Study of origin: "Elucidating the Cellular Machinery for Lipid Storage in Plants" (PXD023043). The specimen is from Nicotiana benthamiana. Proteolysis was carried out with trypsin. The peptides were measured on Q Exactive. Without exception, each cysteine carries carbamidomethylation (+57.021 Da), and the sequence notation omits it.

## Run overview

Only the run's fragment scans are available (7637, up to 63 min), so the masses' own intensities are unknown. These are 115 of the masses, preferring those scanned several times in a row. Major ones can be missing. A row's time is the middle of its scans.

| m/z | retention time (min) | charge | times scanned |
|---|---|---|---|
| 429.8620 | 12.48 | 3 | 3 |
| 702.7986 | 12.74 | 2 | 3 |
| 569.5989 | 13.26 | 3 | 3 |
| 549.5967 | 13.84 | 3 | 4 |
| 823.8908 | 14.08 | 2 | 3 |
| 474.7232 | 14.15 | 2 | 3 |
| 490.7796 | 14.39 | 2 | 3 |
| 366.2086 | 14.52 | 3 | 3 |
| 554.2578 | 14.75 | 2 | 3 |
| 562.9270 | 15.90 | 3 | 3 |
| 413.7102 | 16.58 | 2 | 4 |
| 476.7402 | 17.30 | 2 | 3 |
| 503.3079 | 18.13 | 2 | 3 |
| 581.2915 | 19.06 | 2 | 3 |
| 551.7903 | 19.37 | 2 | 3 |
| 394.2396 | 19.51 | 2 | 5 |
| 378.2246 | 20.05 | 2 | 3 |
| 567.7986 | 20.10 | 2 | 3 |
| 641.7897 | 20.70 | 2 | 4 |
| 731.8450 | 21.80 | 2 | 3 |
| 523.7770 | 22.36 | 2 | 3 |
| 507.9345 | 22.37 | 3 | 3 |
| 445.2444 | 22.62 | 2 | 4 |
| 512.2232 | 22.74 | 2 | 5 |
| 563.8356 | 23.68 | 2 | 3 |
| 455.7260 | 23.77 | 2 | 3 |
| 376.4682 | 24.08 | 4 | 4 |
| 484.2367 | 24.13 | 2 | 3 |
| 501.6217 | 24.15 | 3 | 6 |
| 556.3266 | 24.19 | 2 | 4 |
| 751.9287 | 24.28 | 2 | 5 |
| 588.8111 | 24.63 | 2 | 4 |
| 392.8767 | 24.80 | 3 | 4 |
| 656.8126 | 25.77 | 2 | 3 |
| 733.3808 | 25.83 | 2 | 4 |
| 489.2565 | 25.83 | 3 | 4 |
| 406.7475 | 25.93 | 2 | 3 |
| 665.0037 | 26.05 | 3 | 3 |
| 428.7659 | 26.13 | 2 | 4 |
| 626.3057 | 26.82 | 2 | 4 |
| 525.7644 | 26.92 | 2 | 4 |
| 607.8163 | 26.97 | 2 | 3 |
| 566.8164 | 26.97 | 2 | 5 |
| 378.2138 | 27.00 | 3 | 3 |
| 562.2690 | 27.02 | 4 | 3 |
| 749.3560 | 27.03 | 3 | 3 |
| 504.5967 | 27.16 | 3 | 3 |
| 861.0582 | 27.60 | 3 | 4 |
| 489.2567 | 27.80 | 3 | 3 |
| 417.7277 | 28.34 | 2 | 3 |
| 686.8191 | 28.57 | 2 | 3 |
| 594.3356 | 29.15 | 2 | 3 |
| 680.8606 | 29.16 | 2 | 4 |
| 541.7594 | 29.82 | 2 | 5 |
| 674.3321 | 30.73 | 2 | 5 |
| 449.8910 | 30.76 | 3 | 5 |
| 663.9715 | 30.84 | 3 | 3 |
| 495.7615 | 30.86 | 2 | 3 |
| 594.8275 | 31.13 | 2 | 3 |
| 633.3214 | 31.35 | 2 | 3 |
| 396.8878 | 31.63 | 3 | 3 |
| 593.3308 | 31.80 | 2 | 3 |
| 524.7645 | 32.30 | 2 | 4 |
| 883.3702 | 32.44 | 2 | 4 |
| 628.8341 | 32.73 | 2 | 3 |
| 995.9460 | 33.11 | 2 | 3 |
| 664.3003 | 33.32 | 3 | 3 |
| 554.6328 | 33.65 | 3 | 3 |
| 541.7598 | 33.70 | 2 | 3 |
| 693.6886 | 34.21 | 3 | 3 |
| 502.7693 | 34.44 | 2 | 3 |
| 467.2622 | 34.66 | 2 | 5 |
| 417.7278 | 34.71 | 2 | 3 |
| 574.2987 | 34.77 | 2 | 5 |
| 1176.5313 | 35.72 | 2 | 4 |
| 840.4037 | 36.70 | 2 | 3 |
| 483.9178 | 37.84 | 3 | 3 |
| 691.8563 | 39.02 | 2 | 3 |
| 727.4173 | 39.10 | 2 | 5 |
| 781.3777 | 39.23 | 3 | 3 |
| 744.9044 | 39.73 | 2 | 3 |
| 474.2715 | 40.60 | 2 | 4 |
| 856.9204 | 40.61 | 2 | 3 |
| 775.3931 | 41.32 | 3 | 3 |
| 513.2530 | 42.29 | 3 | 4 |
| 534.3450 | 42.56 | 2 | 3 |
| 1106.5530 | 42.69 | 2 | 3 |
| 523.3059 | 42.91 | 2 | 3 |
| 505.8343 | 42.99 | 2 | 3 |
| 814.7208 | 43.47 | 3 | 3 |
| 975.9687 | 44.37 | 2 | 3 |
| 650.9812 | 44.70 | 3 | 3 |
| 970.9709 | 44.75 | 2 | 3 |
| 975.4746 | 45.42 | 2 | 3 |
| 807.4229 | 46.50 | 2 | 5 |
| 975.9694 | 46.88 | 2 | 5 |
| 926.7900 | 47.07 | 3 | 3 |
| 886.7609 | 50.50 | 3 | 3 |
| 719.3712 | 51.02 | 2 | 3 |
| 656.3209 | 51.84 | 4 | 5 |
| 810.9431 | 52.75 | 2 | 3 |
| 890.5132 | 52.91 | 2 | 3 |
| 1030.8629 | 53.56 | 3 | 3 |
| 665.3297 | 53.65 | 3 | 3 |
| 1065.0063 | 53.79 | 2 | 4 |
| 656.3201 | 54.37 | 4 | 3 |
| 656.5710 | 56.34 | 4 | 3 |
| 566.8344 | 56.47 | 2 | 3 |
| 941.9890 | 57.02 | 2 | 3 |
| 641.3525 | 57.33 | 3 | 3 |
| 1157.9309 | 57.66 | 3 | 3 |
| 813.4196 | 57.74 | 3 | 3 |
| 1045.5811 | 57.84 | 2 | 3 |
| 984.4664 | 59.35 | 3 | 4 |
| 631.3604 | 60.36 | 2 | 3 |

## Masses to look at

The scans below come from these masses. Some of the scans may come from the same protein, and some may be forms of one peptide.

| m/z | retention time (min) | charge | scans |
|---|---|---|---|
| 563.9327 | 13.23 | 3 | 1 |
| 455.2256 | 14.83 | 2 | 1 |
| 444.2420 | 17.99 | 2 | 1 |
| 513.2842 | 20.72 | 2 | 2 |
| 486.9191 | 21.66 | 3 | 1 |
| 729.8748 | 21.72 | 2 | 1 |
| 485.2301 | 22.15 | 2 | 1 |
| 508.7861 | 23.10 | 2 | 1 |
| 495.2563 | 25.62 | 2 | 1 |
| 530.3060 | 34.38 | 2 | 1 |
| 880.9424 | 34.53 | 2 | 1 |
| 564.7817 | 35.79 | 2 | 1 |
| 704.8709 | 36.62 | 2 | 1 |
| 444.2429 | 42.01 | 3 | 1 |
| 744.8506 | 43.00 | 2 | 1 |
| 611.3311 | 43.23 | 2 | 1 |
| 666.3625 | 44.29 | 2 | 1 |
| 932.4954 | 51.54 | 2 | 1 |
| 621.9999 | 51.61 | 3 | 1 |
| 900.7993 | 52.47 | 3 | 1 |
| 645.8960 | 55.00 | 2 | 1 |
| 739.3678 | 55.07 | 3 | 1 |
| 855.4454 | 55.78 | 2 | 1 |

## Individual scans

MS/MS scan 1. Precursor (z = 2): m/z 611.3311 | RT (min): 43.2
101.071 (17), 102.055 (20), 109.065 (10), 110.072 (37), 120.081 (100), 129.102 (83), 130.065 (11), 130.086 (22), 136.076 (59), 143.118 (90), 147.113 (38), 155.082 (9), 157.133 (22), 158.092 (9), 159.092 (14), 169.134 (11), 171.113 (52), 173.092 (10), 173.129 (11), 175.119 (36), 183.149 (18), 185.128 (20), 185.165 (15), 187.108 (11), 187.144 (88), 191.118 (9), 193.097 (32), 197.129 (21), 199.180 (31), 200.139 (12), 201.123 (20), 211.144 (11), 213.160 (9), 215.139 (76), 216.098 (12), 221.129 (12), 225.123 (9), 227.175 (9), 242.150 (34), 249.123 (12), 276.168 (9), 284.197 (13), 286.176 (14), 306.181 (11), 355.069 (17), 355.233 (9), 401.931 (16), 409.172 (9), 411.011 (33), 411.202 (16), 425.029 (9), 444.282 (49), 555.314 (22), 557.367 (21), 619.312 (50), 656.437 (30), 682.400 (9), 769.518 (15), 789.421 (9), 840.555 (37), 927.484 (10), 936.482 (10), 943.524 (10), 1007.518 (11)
Rank 1: TLAFGIPIM[+15.9949]DK (prob. 0.99)
Source protein: DEAD-box ATP-dependent RNA helicase 53-like (LOC104221626, A0A1U7W9U7, Nicotiana sylvestris)
Assigned peaks:
120.081	imm F
129.102	y1-H2O+
130.086	y1-NH3+
147.113	y1+
187.144	a2+
197.129	b2-H2O+
215.139	b2+
286.176	b3+
409.172	y3+
555.314	y5-CH4SO+
619.312	y5+
682.400	b7-H2O+
789.421	y7+
936.482	y8+
943.524	y9-CH4SO+
1007.518	y9+

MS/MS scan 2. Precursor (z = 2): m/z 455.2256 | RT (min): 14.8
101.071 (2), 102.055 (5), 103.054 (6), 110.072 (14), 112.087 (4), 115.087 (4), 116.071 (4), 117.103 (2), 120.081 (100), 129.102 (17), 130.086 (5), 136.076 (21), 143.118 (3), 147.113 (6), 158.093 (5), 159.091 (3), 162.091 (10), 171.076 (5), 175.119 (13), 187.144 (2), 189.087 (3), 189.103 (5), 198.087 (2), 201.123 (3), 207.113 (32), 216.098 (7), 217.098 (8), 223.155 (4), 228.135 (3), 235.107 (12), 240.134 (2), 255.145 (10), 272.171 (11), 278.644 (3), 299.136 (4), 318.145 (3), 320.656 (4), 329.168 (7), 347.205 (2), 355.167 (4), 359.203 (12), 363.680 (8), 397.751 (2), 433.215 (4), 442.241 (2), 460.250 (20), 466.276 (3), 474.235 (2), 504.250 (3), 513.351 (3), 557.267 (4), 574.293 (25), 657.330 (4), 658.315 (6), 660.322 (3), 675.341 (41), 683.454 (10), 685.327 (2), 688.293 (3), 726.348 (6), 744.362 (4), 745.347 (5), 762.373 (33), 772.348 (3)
Rank 1: FSTNTSPR (prob. 0.99)
Source protein: glutamate synthase (ferredoxin) (LOC104241431, A0A1U7Y601, Nicotiana sylvestris)
Assigned peaks:
112.087	imm R-NH3
120.081	imm F
158.093	y1-NH3+
171.076	internal ST-H2O
175.119	y1+
189.087	internal ST
198.087	internal TN-H2O
207.113	a2+
216.098	internal TN
217.098	b2-H2O+
235.107	b2+
255.145	y2-NH3+
272.171	y2+
278.644	y5-H2O++
318.145	b3-H2O+
329.168	y6-H2O++
359.203	y3+
442.241	y4-H2O+
460.250	y4+
557.267	y5-NH3+
574.293	y5+
657.330	y6-H2O+
658.315	y6-NH3+
675.341	y6+
744.362	y7-H2O+
745.347	y7-NH3+
762.373	y7+

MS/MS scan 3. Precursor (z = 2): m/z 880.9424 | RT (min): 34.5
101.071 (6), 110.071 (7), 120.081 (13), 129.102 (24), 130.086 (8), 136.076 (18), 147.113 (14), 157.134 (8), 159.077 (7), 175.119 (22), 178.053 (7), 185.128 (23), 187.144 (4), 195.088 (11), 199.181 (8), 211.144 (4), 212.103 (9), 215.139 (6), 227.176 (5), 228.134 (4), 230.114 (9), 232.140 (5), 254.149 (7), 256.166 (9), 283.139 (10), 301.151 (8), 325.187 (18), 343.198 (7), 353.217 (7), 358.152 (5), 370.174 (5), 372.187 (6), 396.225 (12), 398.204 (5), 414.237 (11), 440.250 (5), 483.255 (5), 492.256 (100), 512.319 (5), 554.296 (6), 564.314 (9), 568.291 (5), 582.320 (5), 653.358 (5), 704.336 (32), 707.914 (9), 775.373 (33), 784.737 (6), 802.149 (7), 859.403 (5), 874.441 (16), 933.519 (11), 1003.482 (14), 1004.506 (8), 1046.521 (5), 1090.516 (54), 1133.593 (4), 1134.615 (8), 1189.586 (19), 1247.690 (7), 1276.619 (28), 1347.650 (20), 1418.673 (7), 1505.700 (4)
Rank 1: LAASAASVSEVAPDPYGR (prob. 0.99)
Source protein: Ribonuclease (LOC104225617, A0A1U7WAW0, Nicotiana sylvestris)
Assigned peaks:
136.076	imm Y
157.134	a2+
159.077	internal AS
175.119	y1+
185.128	b2+
212.103	internal AAS-H2O
230.114	internal AAS
232.140	y2+
256.166	b3+
301.151	internal AASA
325.187	b4-H2O+
343.198	b4+
396.225	b5-H2O+
414.237	b5+
492.256	y4+
554.296	b7-H2O+
653.358	b8-H2O+
704.336	y6+
775.373	y7+
874.441	y8+
1003.482	y9+
1090.516	y10+
1189.586	y11+
1276.619	y12+
1347.650	y13+

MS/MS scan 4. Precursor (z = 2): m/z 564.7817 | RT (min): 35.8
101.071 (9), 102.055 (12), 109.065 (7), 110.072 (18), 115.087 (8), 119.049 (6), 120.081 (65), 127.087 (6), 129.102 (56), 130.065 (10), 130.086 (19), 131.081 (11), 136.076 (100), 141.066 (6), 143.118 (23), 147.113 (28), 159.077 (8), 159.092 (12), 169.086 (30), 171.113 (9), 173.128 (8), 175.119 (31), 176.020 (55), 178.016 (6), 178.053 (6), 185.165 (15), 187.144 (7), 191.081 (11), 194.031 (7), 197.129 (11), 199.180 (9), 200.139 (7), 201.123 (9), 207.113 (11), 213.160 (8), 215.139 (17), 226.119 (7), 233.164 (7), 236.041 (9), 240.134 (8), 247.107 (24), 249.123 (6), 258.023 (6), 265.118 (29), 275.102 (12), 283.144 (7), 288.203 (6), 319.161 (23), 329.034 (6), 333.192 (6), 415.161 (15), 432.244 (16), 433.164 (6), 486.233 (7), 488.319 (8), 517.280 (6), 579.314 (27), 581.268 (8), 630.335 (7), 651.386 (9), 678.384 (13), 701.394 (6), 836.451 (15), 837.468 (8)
Rank 1: EYGTVFLGDK (prob. 0.99)
Source protein: Ribonuclease (LOC104225617, A0A1U7WAW0, Nicotiana sylvestris)
Assigned peaks:
102.055	a1+
120.081	imm F
129.102	y1-H2O+
130.086	y1-NH3+
136.076	imm Y
147.113	y1+
265.118	a2+
275.102	b2-H2O+
319.161	y3+
432.244	y4+
579.314	y5+
678.384	y6+
836.451	y8+

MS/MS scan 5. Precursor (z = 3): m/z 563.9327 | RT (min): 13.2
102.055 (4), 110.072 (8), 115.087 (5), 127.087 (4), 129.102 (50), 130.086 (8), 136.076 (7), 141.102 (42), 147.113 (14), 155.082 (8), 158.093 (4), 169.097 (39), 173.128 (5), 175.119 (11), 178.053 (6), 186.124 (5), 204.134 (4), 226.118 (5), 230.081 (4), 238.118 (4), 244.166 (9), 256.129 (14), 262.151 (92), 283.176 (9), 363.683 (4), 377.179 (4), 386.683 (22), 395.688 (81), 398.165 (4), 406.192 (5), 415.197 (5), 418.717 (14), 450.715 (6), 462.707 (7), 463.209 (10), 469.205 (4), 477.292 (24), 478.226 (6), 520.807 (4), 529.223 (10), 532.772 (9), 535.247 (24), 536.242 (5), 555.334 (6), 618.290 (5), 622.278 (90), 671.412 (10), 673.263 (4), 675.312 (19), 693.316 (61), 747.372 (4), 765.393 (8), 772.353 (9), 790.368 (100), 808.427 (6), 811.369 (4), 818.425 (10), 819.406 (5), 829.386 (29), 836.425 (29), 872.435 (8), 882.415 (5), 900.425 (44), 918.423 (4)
Rank 1: KVGM[+15.9949]ADGPGAPASGTDSR (prob. 0.99)
Source protein: Ribonuclease (LOC104225617, A0A1U7WAW0, Nicotiana sylvestris)
Assigned peaks:
127.087	internal GP-CO
141.102	internal AP-CO
155.082	internal GP
158.093	y1-NH3+
169.097	internal AP
175.119	y1+
226.118	internal PGA
238.118	internal PAS-H2O
256.129	internal PAS
262.151	y2+
377.179	y3+
386.683	b8++
395.688	y8++
406.192	b9-H2O++
415.197	b9++
450.715	b10++
469.205	y15+++
478.226	y4+
529.223	internal PASGTD
535.247	y5+
618.290	b6+
622.278	y6+
675.312	b7+
693.316	y7+
765.393	b9-CH4SO+
790.368	y8+
811.369	b9-H2O+
829.386	b9+
836.425	b10-CH4SO+
882.415	b10-H2O+
900.425	b10+
918.423	y10+

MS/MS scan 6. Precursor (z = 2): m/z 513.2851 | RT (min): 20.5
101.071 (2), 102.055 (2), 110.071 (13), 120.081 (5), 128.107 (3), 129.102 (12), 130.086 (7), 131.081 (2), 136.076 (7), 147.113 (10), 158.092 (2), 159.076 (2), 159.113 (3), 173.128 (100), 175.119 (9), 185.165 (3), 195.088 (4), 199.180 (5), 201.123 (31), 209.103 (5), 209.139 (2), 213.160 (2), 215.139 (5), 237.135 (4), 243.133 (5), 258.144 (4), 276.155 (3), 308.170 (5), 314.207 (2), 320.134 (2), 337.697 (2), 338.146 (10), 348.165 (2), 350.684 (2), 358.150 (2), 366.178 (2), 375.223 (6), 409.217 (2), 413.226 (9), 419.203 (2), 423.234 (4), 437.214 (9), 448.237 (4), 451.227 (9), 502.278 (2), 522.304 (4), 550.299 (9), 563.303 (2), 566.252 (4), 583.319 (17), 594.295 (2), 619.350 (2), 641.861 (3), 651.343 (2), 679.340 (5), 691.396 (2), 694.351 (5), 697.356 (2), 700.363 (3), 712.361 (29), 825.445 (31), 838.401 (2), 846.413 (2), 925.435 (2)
Rank 1: SLIEAHVEK (prob. 0.99)
Source protein: glutamate synthase (ferredoxin) (LOC104241431, A0A1U7Y601, Nicotiana sylvestris)
Assigned peaks:
102.055	imm E
110.071	imm H
129.102	y1-H2O+
130.086	y1-NH3+
147.113	y1+
173.128	a2+
201.123	b2+
209.103	internal AH
209.139	internal HV-CO
215.139	internal IE-CO
237.135	internal HV
243.133	internal IE
258.144	y2-H2O+
276.155	y2+
308.170	internal AHV
314.207	b3+
320.134	internal EAH-H2O
338.146	internal EAH
348.165	internal HVE-H2O
366.178	internal HVE
375.223	y3+
413.226	y7++
437.214	internal EAHV
451.227	internal IEAH
583.319	y5+
651.343	b6+
694.351	y6-H2O+
712.361	y6+
825.445	y7+

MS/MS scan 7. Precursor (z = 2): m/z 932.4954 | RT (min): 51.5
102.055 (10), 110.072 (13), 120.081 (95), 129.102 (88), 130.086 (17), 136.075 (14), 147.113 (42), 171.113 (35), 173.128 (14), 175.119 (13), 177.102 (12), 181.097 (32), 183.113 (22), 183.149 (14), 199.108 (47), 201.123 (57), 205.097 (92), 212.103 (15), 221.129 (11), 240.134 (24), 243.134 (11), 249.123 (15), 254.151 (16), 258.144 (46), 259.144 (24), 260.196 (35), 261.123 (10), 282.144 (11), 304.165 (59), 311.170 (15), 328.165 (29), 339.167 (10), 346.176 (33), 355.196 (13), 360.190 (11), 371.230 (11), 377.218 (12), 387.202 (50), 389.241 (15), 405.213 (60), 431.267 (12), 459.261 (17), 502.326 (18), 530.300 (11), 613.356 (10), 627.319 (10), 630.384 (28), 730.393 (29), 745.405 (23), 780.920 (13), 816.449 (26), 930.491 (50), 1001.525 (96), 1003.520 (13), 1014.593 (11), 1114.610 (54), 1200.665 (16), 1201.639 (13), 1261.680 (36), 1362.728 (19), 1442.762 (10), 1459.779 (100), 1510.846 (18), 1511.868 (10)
Rank 1: FGVTPTFLANADQLEIK (prob. 0.99)
Source protein: glutamate synthase (ferredoxin) (LOC104241431, A0A1U7Y601, Nicotiana sylvestris)
Assigned peaks:
102.055	imm E
120.081	imm F
129.102	y1-H2O+
130.086	y1-NH3+
147.113	y1+
171.113	internal TP-CO
173.128	internal VT-CO
177.102	a2+
181.097	internal TP-H2O
183.113	internal VT-H2O
199.108	internal TP
201.123	internal VT
205.097	b2+
221.129	internal TF-CO
240.134	internal GVT-H2O
243.134	internal LE
249.123	internal TF
258.144	internal GVT
260.196	y2+
304.165	b3+
328.165	internal PTF-H2O
346.176	internal PTF
355.196	internal GVTP
371.230	y3-H2O+
377.218	a4+
387.202	b4-H2O+
389.241	y3+
405.213	b4+
459.261	internal PTFL
502.326	y4+
530.300	internal PTFLA
613.356	y5-NH3+
630.384	y5+
730.393	y13++
745.405	y6+
780.920	y14++
816.449	y7+
930.491	y8+
1001.525	y9+
1114.610	y10+
1261.680	y11+
1362.728	y12+
1442.762	y13-NH3+
1459.779	y13+

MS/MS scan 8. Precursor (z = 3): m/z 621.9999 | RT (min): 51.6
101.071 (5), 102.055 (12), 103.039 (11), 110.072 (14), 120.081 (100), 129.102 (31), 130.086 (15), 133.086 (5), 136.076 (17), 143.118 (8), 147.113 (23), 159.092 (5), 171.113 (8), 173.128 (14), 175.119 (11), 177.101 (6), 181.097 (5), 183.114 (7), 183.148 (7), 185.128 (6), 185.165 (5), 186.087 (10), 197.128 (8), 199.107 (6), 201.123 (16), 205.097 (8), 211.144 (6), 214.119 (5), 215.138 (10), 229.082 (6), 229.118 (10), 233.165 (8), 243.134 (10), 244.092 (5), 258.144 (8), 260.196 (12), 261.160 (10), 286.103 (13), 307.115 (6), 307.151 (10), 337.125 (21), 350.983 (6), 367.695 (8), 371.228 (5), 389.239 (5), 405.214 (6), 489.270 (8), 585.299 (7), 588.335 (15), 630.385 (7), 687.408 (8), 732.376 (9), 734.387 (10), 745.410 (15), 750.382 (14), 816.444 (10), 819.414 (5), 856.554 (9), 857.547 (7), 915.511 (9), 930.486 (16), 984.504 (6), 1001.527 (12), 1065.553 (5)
The same neutral mass as scan 7, in a different charge state and at about the same time. Recurring here: that scan's y1+, y2+, y3+, y5+, y6+, y7+, y8+ and y9+.
Rank 1: FGVTPTFLANADQLEIK (prob. 0.99)
Source protein: glutamate synthase (ferredoxin) (LOC104241431, A0A1U7Y601, Nicotiana sylvestris)
Assigned peaks:
101.071	imm Q
102.055	imm E
120.081	imm F
129.102	y1-H2O+
130.086	y1-NH3+
147.113	y1+
177.101	a2+
205.097	b2+
258.144	internal GVT
260.196	y2+
371.228	y3-H2O+
389.239	y3+
405.214	b4+
585.299	b6-H2O+
630.385	y5+
732.376	b7-H2O+
745.410	y6+
750.382	b7+
816.444	y7+
930.486	y8+
984.504	y9-NH3+
1001.527	y9+

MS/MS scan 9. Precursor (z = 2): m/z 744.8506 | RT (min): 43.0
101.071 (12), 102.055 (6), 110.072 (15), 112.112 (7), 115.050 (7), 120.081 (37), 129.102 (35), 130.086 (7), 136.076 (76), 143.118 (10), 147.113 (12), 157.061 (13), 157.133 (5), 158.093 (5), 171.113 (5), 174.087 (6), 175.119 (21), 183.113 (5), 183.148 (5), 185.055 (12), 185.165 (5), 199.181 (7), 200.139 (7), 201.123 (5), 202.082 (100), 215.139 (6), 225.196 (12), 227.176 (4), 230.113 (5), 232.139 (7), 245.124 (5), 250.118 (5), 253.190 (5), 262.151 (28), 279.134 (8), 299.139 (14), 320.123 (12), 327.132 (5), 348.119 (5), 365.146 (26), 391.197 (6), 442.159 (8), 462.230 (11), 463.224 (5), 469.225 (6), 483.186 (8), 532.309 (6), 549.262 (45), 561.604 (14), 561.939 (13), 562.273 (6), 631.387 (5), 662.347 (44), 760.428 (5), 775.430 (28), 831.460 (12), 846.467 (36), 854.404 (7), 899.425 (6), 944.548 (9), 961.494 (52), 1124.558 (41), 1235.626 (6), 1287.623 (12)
Rank 1: SNYYDALLSAESR (prob. 0.99)
Source protein: Ribonuclease (LOC104225617, A0A1U7WAW0, Nicotiana sylvestris)
Assigned peaks:
102.055	imm E
136.076	imm Y
158.093	y1-NH3+
174.087	a2+
175.119	y1+
183.113	internal LS-H2O
185.055	b2-NH3+
199.181	internal LL-CO
201.123	internal LS
202.082	b2+
227.176	internal LL
245.124	y2-NH3+
262.151	y2+
299.139	internal YY-CO
327.132	internal YY
348.119	b3-NH3+
365.146	b3+
391.197	y3+
442.159	internal YYD
462.230	y4+
549.262	y5+
662.347	y6+
775.430	y7+
846.467	y8+
961.494	y9+
1124.558	y10+
1287.623	y11+

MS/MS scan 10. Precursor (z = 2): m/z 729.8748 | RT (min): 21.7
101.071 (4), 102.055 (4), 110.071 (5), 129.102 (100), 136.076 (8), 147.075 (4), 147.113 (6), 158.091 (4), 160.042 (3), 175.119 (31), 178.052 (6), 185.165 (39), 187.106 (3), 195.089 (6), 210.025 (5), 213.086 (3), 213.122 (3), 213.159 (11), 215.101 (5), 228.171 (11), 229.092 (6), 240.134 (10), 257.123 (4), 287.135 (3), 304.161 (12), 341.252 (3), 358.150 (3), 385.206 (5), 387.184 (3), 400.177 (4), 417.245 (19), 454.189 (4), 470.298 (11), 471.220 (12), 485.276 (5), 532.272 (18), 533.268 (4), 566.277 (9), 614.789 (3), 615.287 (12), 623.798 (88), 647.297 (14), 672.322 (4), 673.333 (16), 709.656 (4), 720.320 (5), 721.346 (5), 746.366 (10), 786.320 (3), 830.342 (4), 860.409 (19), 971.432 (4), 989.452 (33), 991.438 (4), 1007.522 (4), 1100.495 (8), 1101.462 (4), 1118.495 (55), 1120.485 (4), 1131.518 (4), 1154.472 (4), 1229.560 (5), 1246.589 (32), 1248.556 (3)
Rank 1: IVKEENVDDIER (prob. 0.99)
Source protein: glutamate synthase (ferredoxin) (LOC104241431, A0A1U7Y601, Nicotiana sylvestris)
Assigned peaks:
102.055	imm E
158.091	y1-NH3+
175.119	y1+
185.165	a2+
187.106	internal VD-CO
213.159	b2+
215.101	internal VD
228.171	internal VK
287.135	y2-NH3+
304.161	y2+
341.252	b3+
387.184	internal KEE
417.245	y3+
470.298	b4+
532.272	y4+
614.789	y10-H2O++
615.287	y10-NH3++
623.798	y10++
647.297	y5+
673.333	y11++
746.366	y6+
860.409	y7+
989.452	y8+
1101.462	y9-NH3+
1118.495	y9+
1229.560	y10-NH3+
1246.589	y10+

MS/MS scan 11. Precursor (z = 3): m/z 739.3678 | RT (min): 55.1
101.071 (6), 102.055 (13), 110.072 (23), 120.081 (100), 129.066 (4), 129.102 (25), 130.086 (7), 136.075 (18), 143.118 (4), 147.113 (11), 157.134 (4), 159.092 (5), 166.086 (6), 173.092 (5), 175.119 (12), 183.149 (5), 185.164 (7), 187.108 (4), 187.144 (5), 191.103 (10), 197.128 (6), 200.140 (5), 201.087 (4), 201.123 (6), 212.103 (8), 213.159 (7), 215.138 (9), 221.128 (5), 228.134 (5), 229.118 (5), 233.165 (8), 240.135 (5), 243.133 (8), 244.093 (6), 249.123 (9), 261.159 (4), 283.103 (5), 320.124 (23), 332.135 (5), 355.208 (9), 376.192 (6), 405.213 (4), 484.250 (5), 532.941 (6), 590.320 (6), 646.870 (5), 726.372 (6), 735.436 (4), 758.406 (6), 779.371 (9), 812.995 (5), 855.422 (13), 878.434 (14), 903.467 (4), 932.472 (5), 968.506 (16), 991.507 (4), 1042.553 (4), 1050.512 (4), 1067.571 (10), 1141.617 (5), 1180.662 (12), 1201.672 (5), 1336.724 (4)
Rank 1: DGFVIGEGSGVMVLEELEHAK (prob. 0.90)
Source protein: 3-oxoacyl-[acyl-carrier-protein] synthase, mitochondrial (LOC107821128, A0A1S4CPP4, Nicotiana tabacum)
Assigned peaks:
102.055	imm E
110.072	imm H
120.081	imm F
129.102	y1-H2O+
130.086	y1-NH3+
147.113	y1+
200.140	y2-H2O+
201.123	y2-NH3+
244.093	internal GEG
320.124	b3+
355.208	y3+
484.250	y4+
726.372	y6+
855.422	y7+
968.506	y8+
1067.571	y9+

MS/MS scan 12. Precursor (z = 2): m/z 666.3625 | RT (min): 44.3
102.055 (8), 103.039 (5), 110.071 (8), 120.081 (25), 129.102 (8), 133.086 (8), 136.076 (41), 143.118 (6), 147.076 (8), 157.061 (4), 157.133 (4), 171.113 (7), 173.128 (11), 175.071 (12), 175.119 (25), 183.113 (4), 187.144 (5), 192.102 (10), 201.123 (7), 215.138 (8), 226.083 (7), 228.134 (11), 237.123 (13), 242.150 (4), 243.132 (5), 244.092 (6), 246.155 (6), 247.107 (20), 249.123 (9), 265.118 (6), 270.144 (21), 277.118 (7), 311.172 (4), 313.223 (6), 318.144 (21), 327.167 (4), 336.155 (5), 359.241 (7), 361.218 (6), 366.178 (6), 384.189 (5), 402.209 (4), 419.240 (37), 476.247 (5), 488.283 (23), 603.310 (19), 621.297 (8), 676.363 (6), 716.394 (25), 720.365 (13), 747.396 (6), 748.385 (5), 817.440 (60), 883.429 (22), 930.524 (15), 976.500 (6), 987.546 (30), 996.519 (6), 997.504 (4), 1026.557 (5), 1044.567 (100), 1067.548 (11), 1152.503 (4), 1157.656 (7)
Rank 1: SSIGGLTLDELAR (prob. 0.99)
Source protein: glutamate synthase (ferredoxin) (LOC104241431, A0A1U7Y601, Nicotiana sylvestris)
Assigned peaks:
102.055	imm E
143.118	internal IG-CO
147.076	a2+
157.061	b2-H2O+
171.113	internal IG
173.128	internal SI-CO
175.071	b2+
175.119	y1+
183.113	internal SI-H2O
187.144	internal LT-CO
201.123	internal SI
215.138	internal LT
228.134	internal IGG
243.132	internal EL
246.155	y2+
270.144	b3-H2O+
327.167	b4-H2O+
359.241	y3+
384.189	b5-H2O+
488.283	y4+
603.310	y5+
716.394	y6+
817.440	y7+
930.524	y8+
987.546	y9+
1026.557	y10-H2O+
1044.567	y10+
1157.656	y11+
Probable second peptide in the scan: YTALYVSDPFR (2+), giving b2+ 265.118, b3+ 336.155, y3+ 419.240, y5+ 621.297, y6+ 720.365, y7+ 883.429, y8+ 996.519, y9+ 1067.548

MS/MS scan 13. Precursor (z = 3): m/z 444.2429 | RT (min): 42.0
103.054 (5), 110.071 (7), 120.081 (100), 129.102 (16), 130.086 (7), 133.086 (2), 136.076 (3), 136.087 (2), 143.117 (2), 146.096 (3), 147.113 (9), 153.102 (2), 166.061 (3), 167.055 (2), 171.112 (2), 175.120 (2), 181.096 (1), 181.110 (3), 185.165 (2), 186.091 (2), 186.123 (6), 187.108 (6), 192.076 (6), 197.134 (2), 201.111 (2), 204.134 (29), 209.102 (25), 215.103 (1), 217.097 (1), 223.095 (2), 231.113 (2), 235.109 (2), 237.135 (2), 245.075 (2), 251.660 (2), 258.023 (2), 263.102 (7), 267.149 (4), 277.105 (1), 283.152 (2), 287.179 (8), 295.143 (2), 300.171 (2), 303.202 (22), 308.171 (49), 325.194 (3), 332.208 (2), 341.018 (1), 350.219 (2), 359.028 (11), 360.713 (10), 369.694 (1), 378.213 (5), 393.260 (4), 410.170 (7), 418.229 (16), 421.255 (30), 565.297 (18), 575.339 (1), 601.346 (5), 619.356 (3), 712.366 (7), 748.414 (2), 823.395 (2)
Rank 1: AHVLPTFFDVGK (prob. 0.99)
Source protein: glutamate synthase (ferredoxin) (LOC104241431, A0A1U7Y601, Nicotiana sylvestris)
Assigned peaks:
110.071	imm H
120.081	imm F
129.102	y1-H2O+
130.086	y1-NH3+
147.113	y1+
181.110	a2+
186.123	y2-H2O+
187.108	y2-NH3+
204.134	y2+
209.102	b2+
215.103	internal DV
235.109	internal FD-CO
237.135	internal HV
263.102	internal FD
267.149	internal FF-CO
283.152	y5++
295.143	internal FF
303.202	y3+
308.171	b3+
350.219	internal HVL
393.260	a4+
410.170	internal FFD
418.229	y4+
421.255	b4+
565.297	y5+
601.346	b6-H2O+
619.356	b6+
712.366	y6+
748.414	b7-H2O+

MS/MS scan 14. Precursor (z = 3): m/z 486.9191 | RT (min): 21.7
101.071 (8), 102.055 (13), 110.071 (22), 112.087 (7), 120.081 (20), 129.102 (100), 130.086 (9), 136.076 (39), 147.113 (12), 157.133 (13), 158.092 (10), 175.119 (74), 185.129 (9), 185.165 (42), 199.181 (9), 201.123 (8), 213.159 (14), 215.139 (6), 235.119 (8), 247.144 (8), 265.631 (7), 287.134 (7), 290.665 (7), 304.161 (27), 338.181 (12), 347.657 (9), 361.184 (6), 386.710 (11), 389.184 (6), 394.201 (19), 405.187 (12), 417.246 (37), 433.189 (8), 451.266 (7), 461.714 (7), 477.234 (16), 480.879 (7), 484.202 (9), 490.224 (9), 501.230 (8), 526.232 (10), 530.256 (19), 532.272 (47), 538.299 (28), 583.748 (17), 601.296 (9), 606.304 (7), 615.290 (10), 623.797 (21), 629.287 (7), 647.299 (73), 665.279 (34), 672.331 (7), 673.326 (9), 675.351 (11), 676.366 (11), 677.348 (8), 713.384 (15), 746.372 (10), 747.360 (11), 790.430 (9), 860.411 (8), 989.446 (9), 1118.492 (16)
The same neutral mass as scan 10, in a different charge state and at about the same time. Shared peaks include that scan's y4+, y5+, y6+, y7+, y8+, y9+, y10++ and y11++.
Rank 1: IVKEENVDDIER (prob. 0.99)
Source protein: glutamate synthase (ferredoxin) (LOC104241431, A0A1U7Y601, Nicotiana sylvestris)
Assigned peaks:
102.055	imm E
112.087	imm R-NH3
158.092	y1-NH3+
175.119	y1+
185.165	a2+
213.159	b2+
287.134	y2-NH3+
304.161	y2+
417.246	y3+
501.230	internal KEEN
532.272	y4+
615.290	y10-NH3++
623.797	y10++
629.287	y5-H2O+
647.299	y5+
673.326	y11++
713.384	b6+
746.372	y6+
860.411	y7+
989.446	y8+
1118.492	y9+

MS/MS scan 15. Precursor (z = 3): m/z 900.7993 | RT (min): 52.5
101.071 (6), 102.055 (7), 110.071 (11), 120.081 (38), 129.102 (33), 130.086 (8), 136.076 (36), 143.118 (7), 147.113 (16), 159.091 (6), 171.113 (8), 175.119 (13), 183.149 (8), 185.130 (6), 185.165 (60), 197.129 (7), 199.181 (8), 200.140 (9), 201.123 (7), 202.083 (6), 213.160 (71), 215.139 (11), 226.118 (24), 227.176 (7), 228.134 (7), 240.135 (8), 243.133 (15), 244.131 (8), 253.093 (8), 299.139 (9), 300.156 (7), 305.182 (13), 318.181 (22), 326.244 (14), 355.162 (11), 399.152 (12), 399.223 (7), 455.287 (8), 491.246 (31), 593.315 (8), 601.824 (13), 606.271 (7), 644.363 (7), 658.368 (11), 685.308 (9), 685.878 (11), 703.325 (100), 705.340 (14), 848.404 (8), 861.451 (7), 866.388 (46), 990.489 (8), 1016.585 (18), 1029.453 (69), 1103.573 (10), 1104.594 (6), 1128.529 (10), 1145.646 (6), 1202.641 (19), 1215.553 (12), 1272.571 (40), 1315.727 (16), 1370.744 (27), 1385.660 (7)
Rank 1: IVLEGVDKFSNLIGSVYYPDGESAK (prob. 0.99)
Source protein: Ribonuclease (LOC104225617, A0A1U7WAW0, Nicotiana sylvestris)
Assigned peaks:
102.055	imm E
120.081	imm F
129.102	y1-H2O+
130.086	y1-NH3+
136.076	imm Y
143.118	internal IG-CO
147.113	y1+
171.113	internal IG
185.165	a2+
199.181	internal LI-CO
200.140	y2-H2O+
201.123	y2-NH3+
202.083	internal SN
213.160	b2+
215.139	internal LE-CO
227.176	internal LI
228.134	internal NL
243.133	internal LE
244.131	internal DK
300.156	internal LEG
305.182	y3+
326.244	b3+
399.152	internal PDGE
399.223	internal VLEG
455.287	b4+
491.246	y5+
593.315	b11-NH3++
601.824	b11++
606.271	y6+
658.368	b12++
685.308	y7-H2O+
703.325	y7+
866.388	y8+
1029.453	y9+
1128.529	y10+
1202.641	b11+
1215.553	y11+
1272.571	y12+
1315.727	b12+
1385.660	y13+

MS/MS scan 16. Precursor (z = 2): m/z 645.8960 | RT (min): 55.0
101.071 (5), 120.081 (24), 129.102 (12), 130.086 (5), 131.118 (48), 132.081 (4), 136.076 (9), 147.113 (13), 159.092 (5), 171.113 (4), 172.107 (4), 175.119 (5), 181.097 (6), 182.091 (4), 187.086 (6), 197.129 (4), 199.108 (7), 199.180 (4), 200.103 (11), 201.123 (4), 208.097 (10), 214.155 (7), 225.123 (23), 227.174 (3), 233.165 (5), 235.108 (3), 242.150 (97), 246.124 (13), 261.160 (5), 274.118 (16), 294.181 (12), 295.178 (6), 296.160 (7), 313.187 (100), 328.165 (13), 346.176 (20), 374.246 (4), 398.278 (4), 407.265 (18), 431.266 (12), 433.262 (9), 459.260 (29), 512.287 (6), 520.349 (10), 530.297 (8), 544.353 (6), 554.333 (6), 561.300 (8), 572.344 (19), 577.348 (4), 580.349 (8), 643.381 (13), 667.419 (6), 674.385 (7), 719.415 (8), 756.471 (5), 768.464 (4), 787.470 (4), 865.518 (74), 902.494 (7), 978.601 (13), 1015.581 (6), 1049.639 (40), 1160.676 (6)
Rank 1: IQALPTFILFK (prob. 0.99)
Source protein: Thioredoxin Y1, chloroplastic (LOC104219960, A0A1U7W442, Nicotiana sylvestris)
Assigned peaks:
101.071	imm Q
120.081	imm F
129.102	y1-H2O+
130.086	y1-NH3+
147.113	y1+
171.113	internal PT-CO
172.107	internal QA-CO
181.097	internal PT-H2O
199.108	internal PT
199.180	internal IL-CO
200.103	internal QA
214.155	a2+
225.123	b2-NH3+
227.174	internal IL
233.165	internal FI-CO
242.150	b2+
261.160	internal FI
294.181	y2+
295.178	b3-H2O+
296.160	b3-NH3+
313.187	b3+
328.165	internal PTF-H2O
346.176	internal PTF
374.246	internal FIL
407.265	y3+
433.262	y7++
459.260	internal LPTF
520.349	y4+
572.344	internal PTFIL
580.349	y10-H2O++
667.419	y5+
719.415	internal PTFILF
768.464	y6+
865.518	y7+
978.601	y8+
1049.639	y9+
1160.676	y10-NH3+

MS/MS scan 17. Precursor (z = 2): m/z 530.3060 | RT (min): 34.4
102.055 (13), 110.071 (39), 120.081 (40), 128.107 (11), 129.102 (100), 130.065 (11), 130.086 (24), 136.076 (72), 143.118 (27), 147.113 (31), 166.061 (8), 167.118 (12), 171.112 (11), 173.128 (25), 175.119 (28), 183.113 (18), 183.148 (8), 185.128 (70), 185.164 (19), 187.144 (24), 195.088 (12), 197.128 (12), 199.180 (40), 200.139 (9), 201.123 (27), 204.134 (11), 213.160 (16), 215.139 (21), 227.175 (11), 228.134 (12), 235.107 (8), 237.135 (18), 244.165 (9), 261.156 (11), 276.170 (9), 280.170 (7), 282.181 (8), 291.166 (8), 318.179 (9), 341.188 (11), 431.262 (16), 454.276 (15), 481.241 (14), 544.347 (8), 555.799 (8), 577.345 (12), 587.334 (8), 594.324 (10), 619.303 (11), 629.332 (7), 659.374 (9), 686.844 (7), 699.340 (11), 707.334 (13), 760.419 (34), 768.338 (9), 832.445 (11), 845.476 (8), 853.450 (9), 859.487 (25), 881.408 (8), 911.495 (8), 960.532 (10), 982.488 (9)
Rank 1: VTVTEVLGGGK (prob. 0.99)
Source protein: Ribonuclease (LOC104225617, A0A1U7WAW0, Nicotiana sylvestris)
Assigned peaks:
102.055	imm E
129.102	y1-H2O+
130.086	y1-NH3+
147.113	y1+
173.128	a2+
183.113	b2-H2O+
201.123	b2+
204.134	y2+
228.134	internal LGG
261.156	y3+
282.181	b3-H2O+
318.179	y4+
431.262	y5+
659.374	y7+
760.419	y8+
859.487	y9+
960.532	y10+

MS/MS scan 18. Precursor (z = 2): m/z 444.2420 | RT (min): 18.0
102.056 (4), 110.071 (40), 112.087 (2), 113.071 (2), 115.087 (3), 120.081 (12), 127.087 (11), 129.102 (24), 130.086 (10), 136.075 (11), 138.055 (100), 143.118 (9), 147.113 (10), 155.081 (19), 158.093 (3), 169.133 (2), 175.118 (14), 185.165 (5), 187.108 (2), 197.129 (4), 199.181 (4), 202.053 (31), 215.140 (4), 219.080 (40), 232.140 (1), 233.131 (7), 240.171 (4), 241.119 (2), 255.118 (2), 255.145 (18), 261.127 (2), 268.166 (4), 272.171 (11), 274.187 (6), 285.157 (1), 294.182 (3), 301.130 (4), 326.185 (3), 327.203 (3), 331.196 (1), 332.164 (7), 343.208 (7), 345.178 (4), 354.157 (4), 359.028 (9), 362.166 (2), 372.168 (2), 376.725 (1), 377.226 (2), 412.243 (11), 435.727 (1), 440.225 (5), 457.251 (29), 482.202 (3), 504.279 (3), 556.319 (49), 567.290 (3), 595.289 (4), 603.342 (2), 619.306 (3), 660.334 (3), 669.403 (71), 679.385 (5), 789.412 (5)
Rank 1: AM[+15.9949]IVNAPR (prob. 0.99)
Source protein: Ribonuclease (LOC104225617, A0A1U7WAW0, Nicotiana sylvestris)
Assigned peaks:
112.087	imm R-NH3
155.081	b2-CH4SO+
158.093	y1-NH3+
175.118	y1+
219.080	b2+
255.145	y2-NH3+
268.166	b3-CH4SO+
272.171	y2+
285.157	internal VNA
326.185	y3-NH3+
327.203	internal IVN
332.164	b3+
343.208	y3+
412.243	parent-CH4SO++
435.727	parent-NH3++
440.225	y4-NH3+
457.251	y4+
556.319	y5+
669.403	y6+

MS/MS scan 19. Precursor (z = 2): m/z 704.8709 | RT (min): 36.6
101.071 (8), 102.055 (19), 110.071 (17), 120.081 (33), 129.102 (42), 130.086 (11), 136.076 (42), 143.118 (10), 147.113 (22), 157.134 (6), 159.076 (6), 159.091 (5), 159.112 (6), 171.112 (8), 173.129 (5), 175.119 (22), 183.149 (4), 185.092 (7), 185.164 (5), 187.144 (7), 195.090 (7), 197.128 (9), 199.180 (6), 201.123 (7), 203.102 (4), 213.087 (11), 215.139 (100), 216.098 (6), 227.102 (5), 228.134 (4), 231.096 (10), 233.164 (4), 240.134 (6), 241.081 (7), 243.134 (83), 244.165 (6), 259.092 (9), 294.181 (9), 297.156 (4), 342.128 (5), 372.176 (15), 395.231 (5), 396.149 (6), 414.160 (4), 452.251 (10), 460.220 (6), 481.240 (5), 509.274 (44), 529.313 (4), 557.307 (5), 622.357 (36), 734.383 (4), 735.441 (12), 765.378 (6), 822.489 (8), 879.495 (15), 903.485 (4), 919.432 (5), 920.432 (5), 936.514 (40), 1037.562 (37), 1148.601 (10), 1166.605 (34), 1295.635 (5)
Rank 1: LEETGGSIIGGTFK (prob. 0.99)
Source protein: Protoporphyrinogen oxidase, chloroplastic (PPXI, O24163, Nicotiana tabacum)
Assigned peaks:
102.055	imm E
120.081	imm F
129.102	y1-H2O+
130.086	y1-NH3+
143.118	internal IG-CO
147.113	y1+
159.076	internal TG
171.112	internal IG
173.129	internal SI-CO
201.123	internal SI
203.102	internal ET-CO
213.087	internal ET-H2O
215.139	a2+
216.098	internal TGG
228.134	internal IGG
231.096	internal ET
241.081	internal EE-H2O
243.134	b2+
259.092	internal EE
294.181	y2+
372.176	b3+
395.231	y3+
452.251	y4+
509.274	y5+
622.357	y6+
735.441	y7+
879.495	y9+
936.514	y10+
1037.562	y11+
1148.601	y12-H2O+
1166.605	y12+
1295.635	y13+

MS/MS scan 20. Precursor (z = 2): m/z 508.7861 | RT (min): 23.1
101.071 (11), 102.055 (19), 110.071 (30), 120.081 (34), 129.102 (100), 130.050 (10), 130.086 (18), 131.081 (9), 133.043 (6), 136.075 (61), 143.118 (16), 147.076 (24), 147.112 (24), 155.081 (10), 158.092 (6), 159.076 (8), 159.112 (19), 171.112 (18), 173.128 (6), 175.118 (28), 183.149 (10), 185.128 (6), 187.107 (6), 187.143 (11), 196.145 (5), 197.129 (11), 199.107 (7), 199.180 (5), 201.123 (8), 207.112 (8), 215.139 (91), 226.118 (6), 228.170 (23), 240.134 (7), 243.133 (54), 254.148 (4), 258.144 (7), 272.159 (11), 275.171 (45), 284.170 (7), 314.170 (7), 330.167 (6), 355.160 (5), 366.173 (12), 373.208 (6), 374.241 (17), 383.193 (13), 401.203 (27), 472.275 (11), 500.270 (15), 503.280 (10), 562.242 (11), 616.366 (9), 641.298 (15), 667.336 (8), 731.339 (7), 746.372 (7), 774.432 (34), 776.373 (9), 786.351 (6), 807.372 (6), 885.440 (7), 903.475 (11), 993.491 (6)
Rank 1: IESALEVKQ (prob. 0.99)
Source protein: Thioredoxin Y1, chloroplastic (LOC104219960, A0A1U7W442, Nicotiana sylvestris)
Assigned peaks:
101.071	imm Q
102.055	imm E
130.050	y1-NH3+
147.076	y1+
215.139	a2+
243.133	b2+
254.148	internal SAL-H2O
258.144	y2-NH3+
272.159	internal SAL
275.171	y2+
314.170	internal ALE
330.167	b3+
373.208	a4+
374.241	y3+
383.193	b4-H2O+
401.203	b4+
500.270	parent-NH3++
503.280	y4+
616.366	y5+
774.432	y7+
903.475	y8+

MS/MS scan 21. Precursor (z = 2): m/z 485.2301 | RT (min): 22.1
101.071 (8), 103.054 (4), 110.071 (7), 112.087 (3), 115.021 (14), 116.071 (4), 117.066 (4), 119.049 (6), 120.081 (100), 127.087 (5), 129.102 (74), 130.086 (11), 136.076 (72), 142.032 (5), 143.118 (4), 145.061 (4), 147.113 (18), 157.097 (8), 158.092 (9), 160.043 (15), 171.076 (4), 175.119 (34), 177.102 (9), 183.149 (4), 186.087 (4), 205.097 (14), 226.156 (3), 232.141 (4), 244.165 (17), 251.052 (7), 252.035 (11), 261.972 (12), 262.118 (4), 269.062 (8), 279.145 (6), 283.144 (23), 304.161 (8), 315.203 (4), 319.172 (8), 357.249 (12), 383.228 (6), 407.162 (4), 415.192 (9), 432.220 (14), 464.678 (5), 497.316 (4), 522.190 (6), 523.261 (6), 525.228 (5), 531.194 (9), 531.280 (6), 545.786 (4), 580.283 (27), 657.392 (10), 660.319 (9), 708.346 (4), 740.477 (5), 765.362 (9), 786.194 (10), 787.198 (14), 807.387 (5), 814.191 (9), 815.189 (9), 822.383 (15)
Rank 1: FGGQGGFSGR (prob. 0.99)
Source protein: DEAD-box ATP-dependent RNA helicase 53-like (LOC104221626, A0A1U7W9U7, Nicotiana sylvestris)
Assigned peaks:
101.071	imm Q
112.087	imm R-NH3
120.081	imm F
158.092	y1-NH3+
175.119	y1+
177.102	a2+
205.097	b2+
232.141	y2+
262.118	b3+
319.172	y3+
523.261	y5+
580.283	y6+
708.346	y7+
765.362	y8+
822.383	y9+

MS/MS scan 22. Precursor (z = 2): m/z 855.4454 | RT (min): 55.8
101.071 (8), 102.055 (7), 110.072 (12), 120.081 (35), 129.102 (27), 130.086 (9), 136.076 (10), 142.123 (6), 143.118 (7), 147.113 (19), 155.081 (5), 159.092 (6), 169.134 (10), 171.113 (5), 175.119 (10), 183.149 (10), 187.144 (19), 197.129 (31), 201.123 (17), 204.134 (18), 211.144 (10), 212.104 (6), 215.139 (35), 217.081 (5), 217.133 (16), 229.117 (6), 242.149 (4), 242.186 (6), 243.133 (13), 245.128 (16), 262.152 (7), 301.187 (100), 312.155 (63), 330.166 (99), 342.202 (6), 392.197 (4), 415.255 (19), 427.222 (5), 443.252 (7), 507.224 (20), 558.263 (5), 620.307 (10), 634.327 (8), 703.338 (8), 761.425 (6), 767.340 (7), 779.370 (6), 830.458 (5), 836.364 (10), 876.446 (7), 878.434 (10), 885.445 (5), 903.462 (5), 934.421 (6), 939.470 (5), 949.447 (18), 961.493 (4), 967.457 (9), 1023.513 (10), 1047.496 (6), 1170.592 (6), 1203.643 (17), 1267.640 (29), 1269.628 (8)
Rank 1: LTDLPFFDLM[+15.9949]SIPGK (prob. 0.99)
Source protein: a variant or close relative of Protoporphyrinogen oxidase, chloroplastic (PPXI, O24163, Nicotiana tabacum)
Assigned peaks:
120.081	imm F
129.102	y1-H2O+
130.086	y1-NH3+
147.113	y1+
155.081	internal PG
183.149	internal LP-CO
187.144	a2+
197.129	b2-H2O+
201.123	internal SI
204.134	y2+
211.144	internal LP
215.139	b2+
217.081	internal TD
217.133	internal PF-CO
229.117	internal DL
245.128	internal PF
301.187	y3+
312.155	b3-H2O+
330.166	b3+
392.197	internal PFF
415.255	a4+
427.222	internal TDLP
443.252	b4+
507.224	internal PFFD
620.307	internal PFFDL
634.327	y11++
761.425	y7+
767.340	internal PFFDLM[+15.9949]
876.446	y8+
1023.513	y9+
1170.592	y10+
1203.643	y11-CH4SO+
1267.640	y11+

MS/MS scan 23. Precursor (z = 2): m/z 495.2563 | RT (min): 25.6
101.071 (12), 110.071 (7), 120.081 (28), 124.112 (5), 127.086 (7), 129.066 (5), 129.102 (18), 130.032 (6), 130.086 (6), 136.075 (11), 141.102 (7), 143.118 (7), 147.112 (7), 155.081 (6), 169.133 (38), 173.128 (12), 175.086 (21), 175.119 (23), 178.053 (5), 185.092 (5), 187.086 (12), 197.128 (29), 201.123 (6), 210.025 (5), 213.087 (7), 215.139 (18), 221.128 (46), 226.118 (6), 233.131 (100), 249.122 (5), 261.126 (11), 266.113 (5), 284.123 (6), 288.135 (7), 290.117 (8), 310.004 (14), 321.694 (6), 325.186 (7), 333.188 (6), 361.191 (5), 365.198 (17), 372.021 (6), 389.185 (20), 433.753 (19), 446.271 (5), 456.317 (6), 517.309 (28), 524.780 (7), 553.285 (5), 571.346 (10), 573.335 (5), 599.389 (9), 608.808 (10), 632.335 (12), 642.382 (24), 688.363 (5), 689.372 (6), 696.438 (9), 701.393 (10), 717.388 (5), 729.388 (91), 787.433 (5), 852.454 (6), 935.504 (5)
Rank 1: M[+15.9949]LPDAISAR (prob. 0.99)
Source protein: Protoporphyrinogen oxidase, chloroplastic (PPXI, O24163, Nicotiana tabacum)
Assigned peaks:
175.119	y1+
197.128	b2-CH4SO+
233.131	a2+
261.126	b2+
284.123	internal PDA
333.188	y3+
365.198	y7++
446.271	y4+
517.309	y5+
632.335	y6+
729.388	y7+

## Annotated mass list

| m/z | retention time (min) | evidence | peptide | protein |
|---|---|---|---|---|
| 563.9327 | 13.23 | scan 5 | KVGM[+15.9949]ADGPGAPASGTDSR | Ribonuclease (A0A1U7WAW0) |
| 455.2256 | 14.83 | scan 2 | FSTNTSPR | glutamate synthase (ferredoxin) (A0A1U7Y601) |
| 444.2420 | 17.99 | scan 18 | AM[+15.9949]IVNAPR | Ribonuclease (A0A1U7WAW0) |
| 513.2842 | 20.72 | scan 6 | SLIEAHVEK | glutamate synthase (ferredoxin) (A0A1U7Y601) |
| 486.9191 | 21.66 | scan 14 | IVKEENVDDIER | glutamate synthase (ferredoxin) (A0A1U7Y601) |
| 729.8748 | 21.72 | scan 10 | IVKEENVDDIER | glutamate synthase (ferredoxin) (A0A1U7Y601) |
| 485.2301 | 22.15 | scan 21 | FGGQGGFSGR | DEAD-box ATP-dependent RNA helicase 53-like (A0A1U7W9U7) |
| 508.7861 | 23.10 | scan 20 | IESALEVKQ | Thioredoxin Y1, chloroplastic (A0A1U7W442) |
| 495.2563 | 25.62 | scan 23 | M[+15.9949]LPDAISAR | PPXI |
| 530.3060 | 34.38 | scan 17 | VTVTEVLGGGK | Ribonuclease (A0A1U7WAW0) |
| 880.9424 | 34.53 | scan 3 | LAASAASVSEVAPDPYGR | Ribonuclease (A0A1U7WAW0) |
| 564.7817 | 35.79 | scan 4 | EYGTVFLGDK | Ribonuclease (A0A1U7WAW0) |
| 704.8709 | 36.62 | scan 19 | LEETGGSIIGGTFK | PPXI |
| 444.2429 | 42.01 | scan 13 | AHVLPTFFDVGK | glutamate synthase (ferredoxin) (A0A1U7Y601) |
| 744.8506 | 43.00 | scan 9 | SNYYDALLSAESR | Ribonuclease (A0A1U7WAW0) |
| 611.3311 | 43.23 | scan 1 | TLAFGIPIM[+15.9949]DK | DEAD-box ATP-dependent RNA helicase 53-like (A0A1U7W9U7) |
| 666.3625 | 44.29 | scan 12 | SSIGGLTLDELAR | glutamate synthase (ferredoxin) (A0A1U7Y601) |
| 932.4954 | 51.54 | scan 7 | FGVTPTFLANADQLEIK | glutamate synthase (ferredoxin) (A0A1U7Y601) |
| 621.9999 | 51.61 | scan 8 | FGVTPTFLANADQLEIK | glutamate synthase (ferredoxin) (A0A1U7Y601) |
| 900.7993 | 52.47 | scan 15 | IVLEGVDKFSNLIGSVYYPDGESAK | Ribonuclease (A0A1U7WAW0) |
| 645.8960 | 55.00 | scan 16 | IQALPTFILFK | Thioredoxin Y1, chloroplastic (A0A1U7W442) |
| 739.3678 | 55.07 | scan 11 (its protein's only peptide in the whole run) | DGFVIGEGSGVMVLEELEHAK | 3-oxoacyl-[acyl-carrier-protein] synthase, mitochondrial (A0A1S4CPP4) (rests on one peptide) |
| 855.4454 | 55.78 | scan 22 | LTDLPFFDLM[+15.9949]SIPGK | a variant or close relative of PPXI |

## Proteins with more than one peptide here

- Scans 1 and 21: 2 peptides of DEAD-box ATP-dependent RNA helicase 53-like (LOC104221626, A0A1U7W9U7, Nicotiana sylvestris). These scans cover residues 150-160 and 521-530 of its 643 residues.
- Scans 2, 6, 7, 8, 10, 12, 13 and 14: 6 peptides of glutamate synthase (ferredoxin) (LOC104241431, A0A1U7Y601, Nicotiana sylvestris). These scans cover residues 238-249, 315-322, 669-680, 859-871, 1048-1064 and 1561-1569 of its 1625 residues.
- Scans 3, 4, 5, 9, 15, 17 and 18: 7 peptides of Ribonuclease (LOC104225617, A0A1U7WAW0, Nicotiana sylvestris). These scans cover residues 87-96, 253-270, 287-311, 453-470, 525-537, 728-738 and 791-798 of its 980 residues.
- Scans 16 and 20: 2 peptides of Thioredoxin Y1, chloroplastic (LOC104219960, A0A1U7W442, Nicotiana sylvestris). These scans cover residues 135-145 and 166-174 of its 174 residues.
- Scans 19, 22 and 23: 3 peptides of Protoporphyrinogen oxidase, chloroplastic (PPXI, O24163, Nicotiana tabacum) or of its close relatives.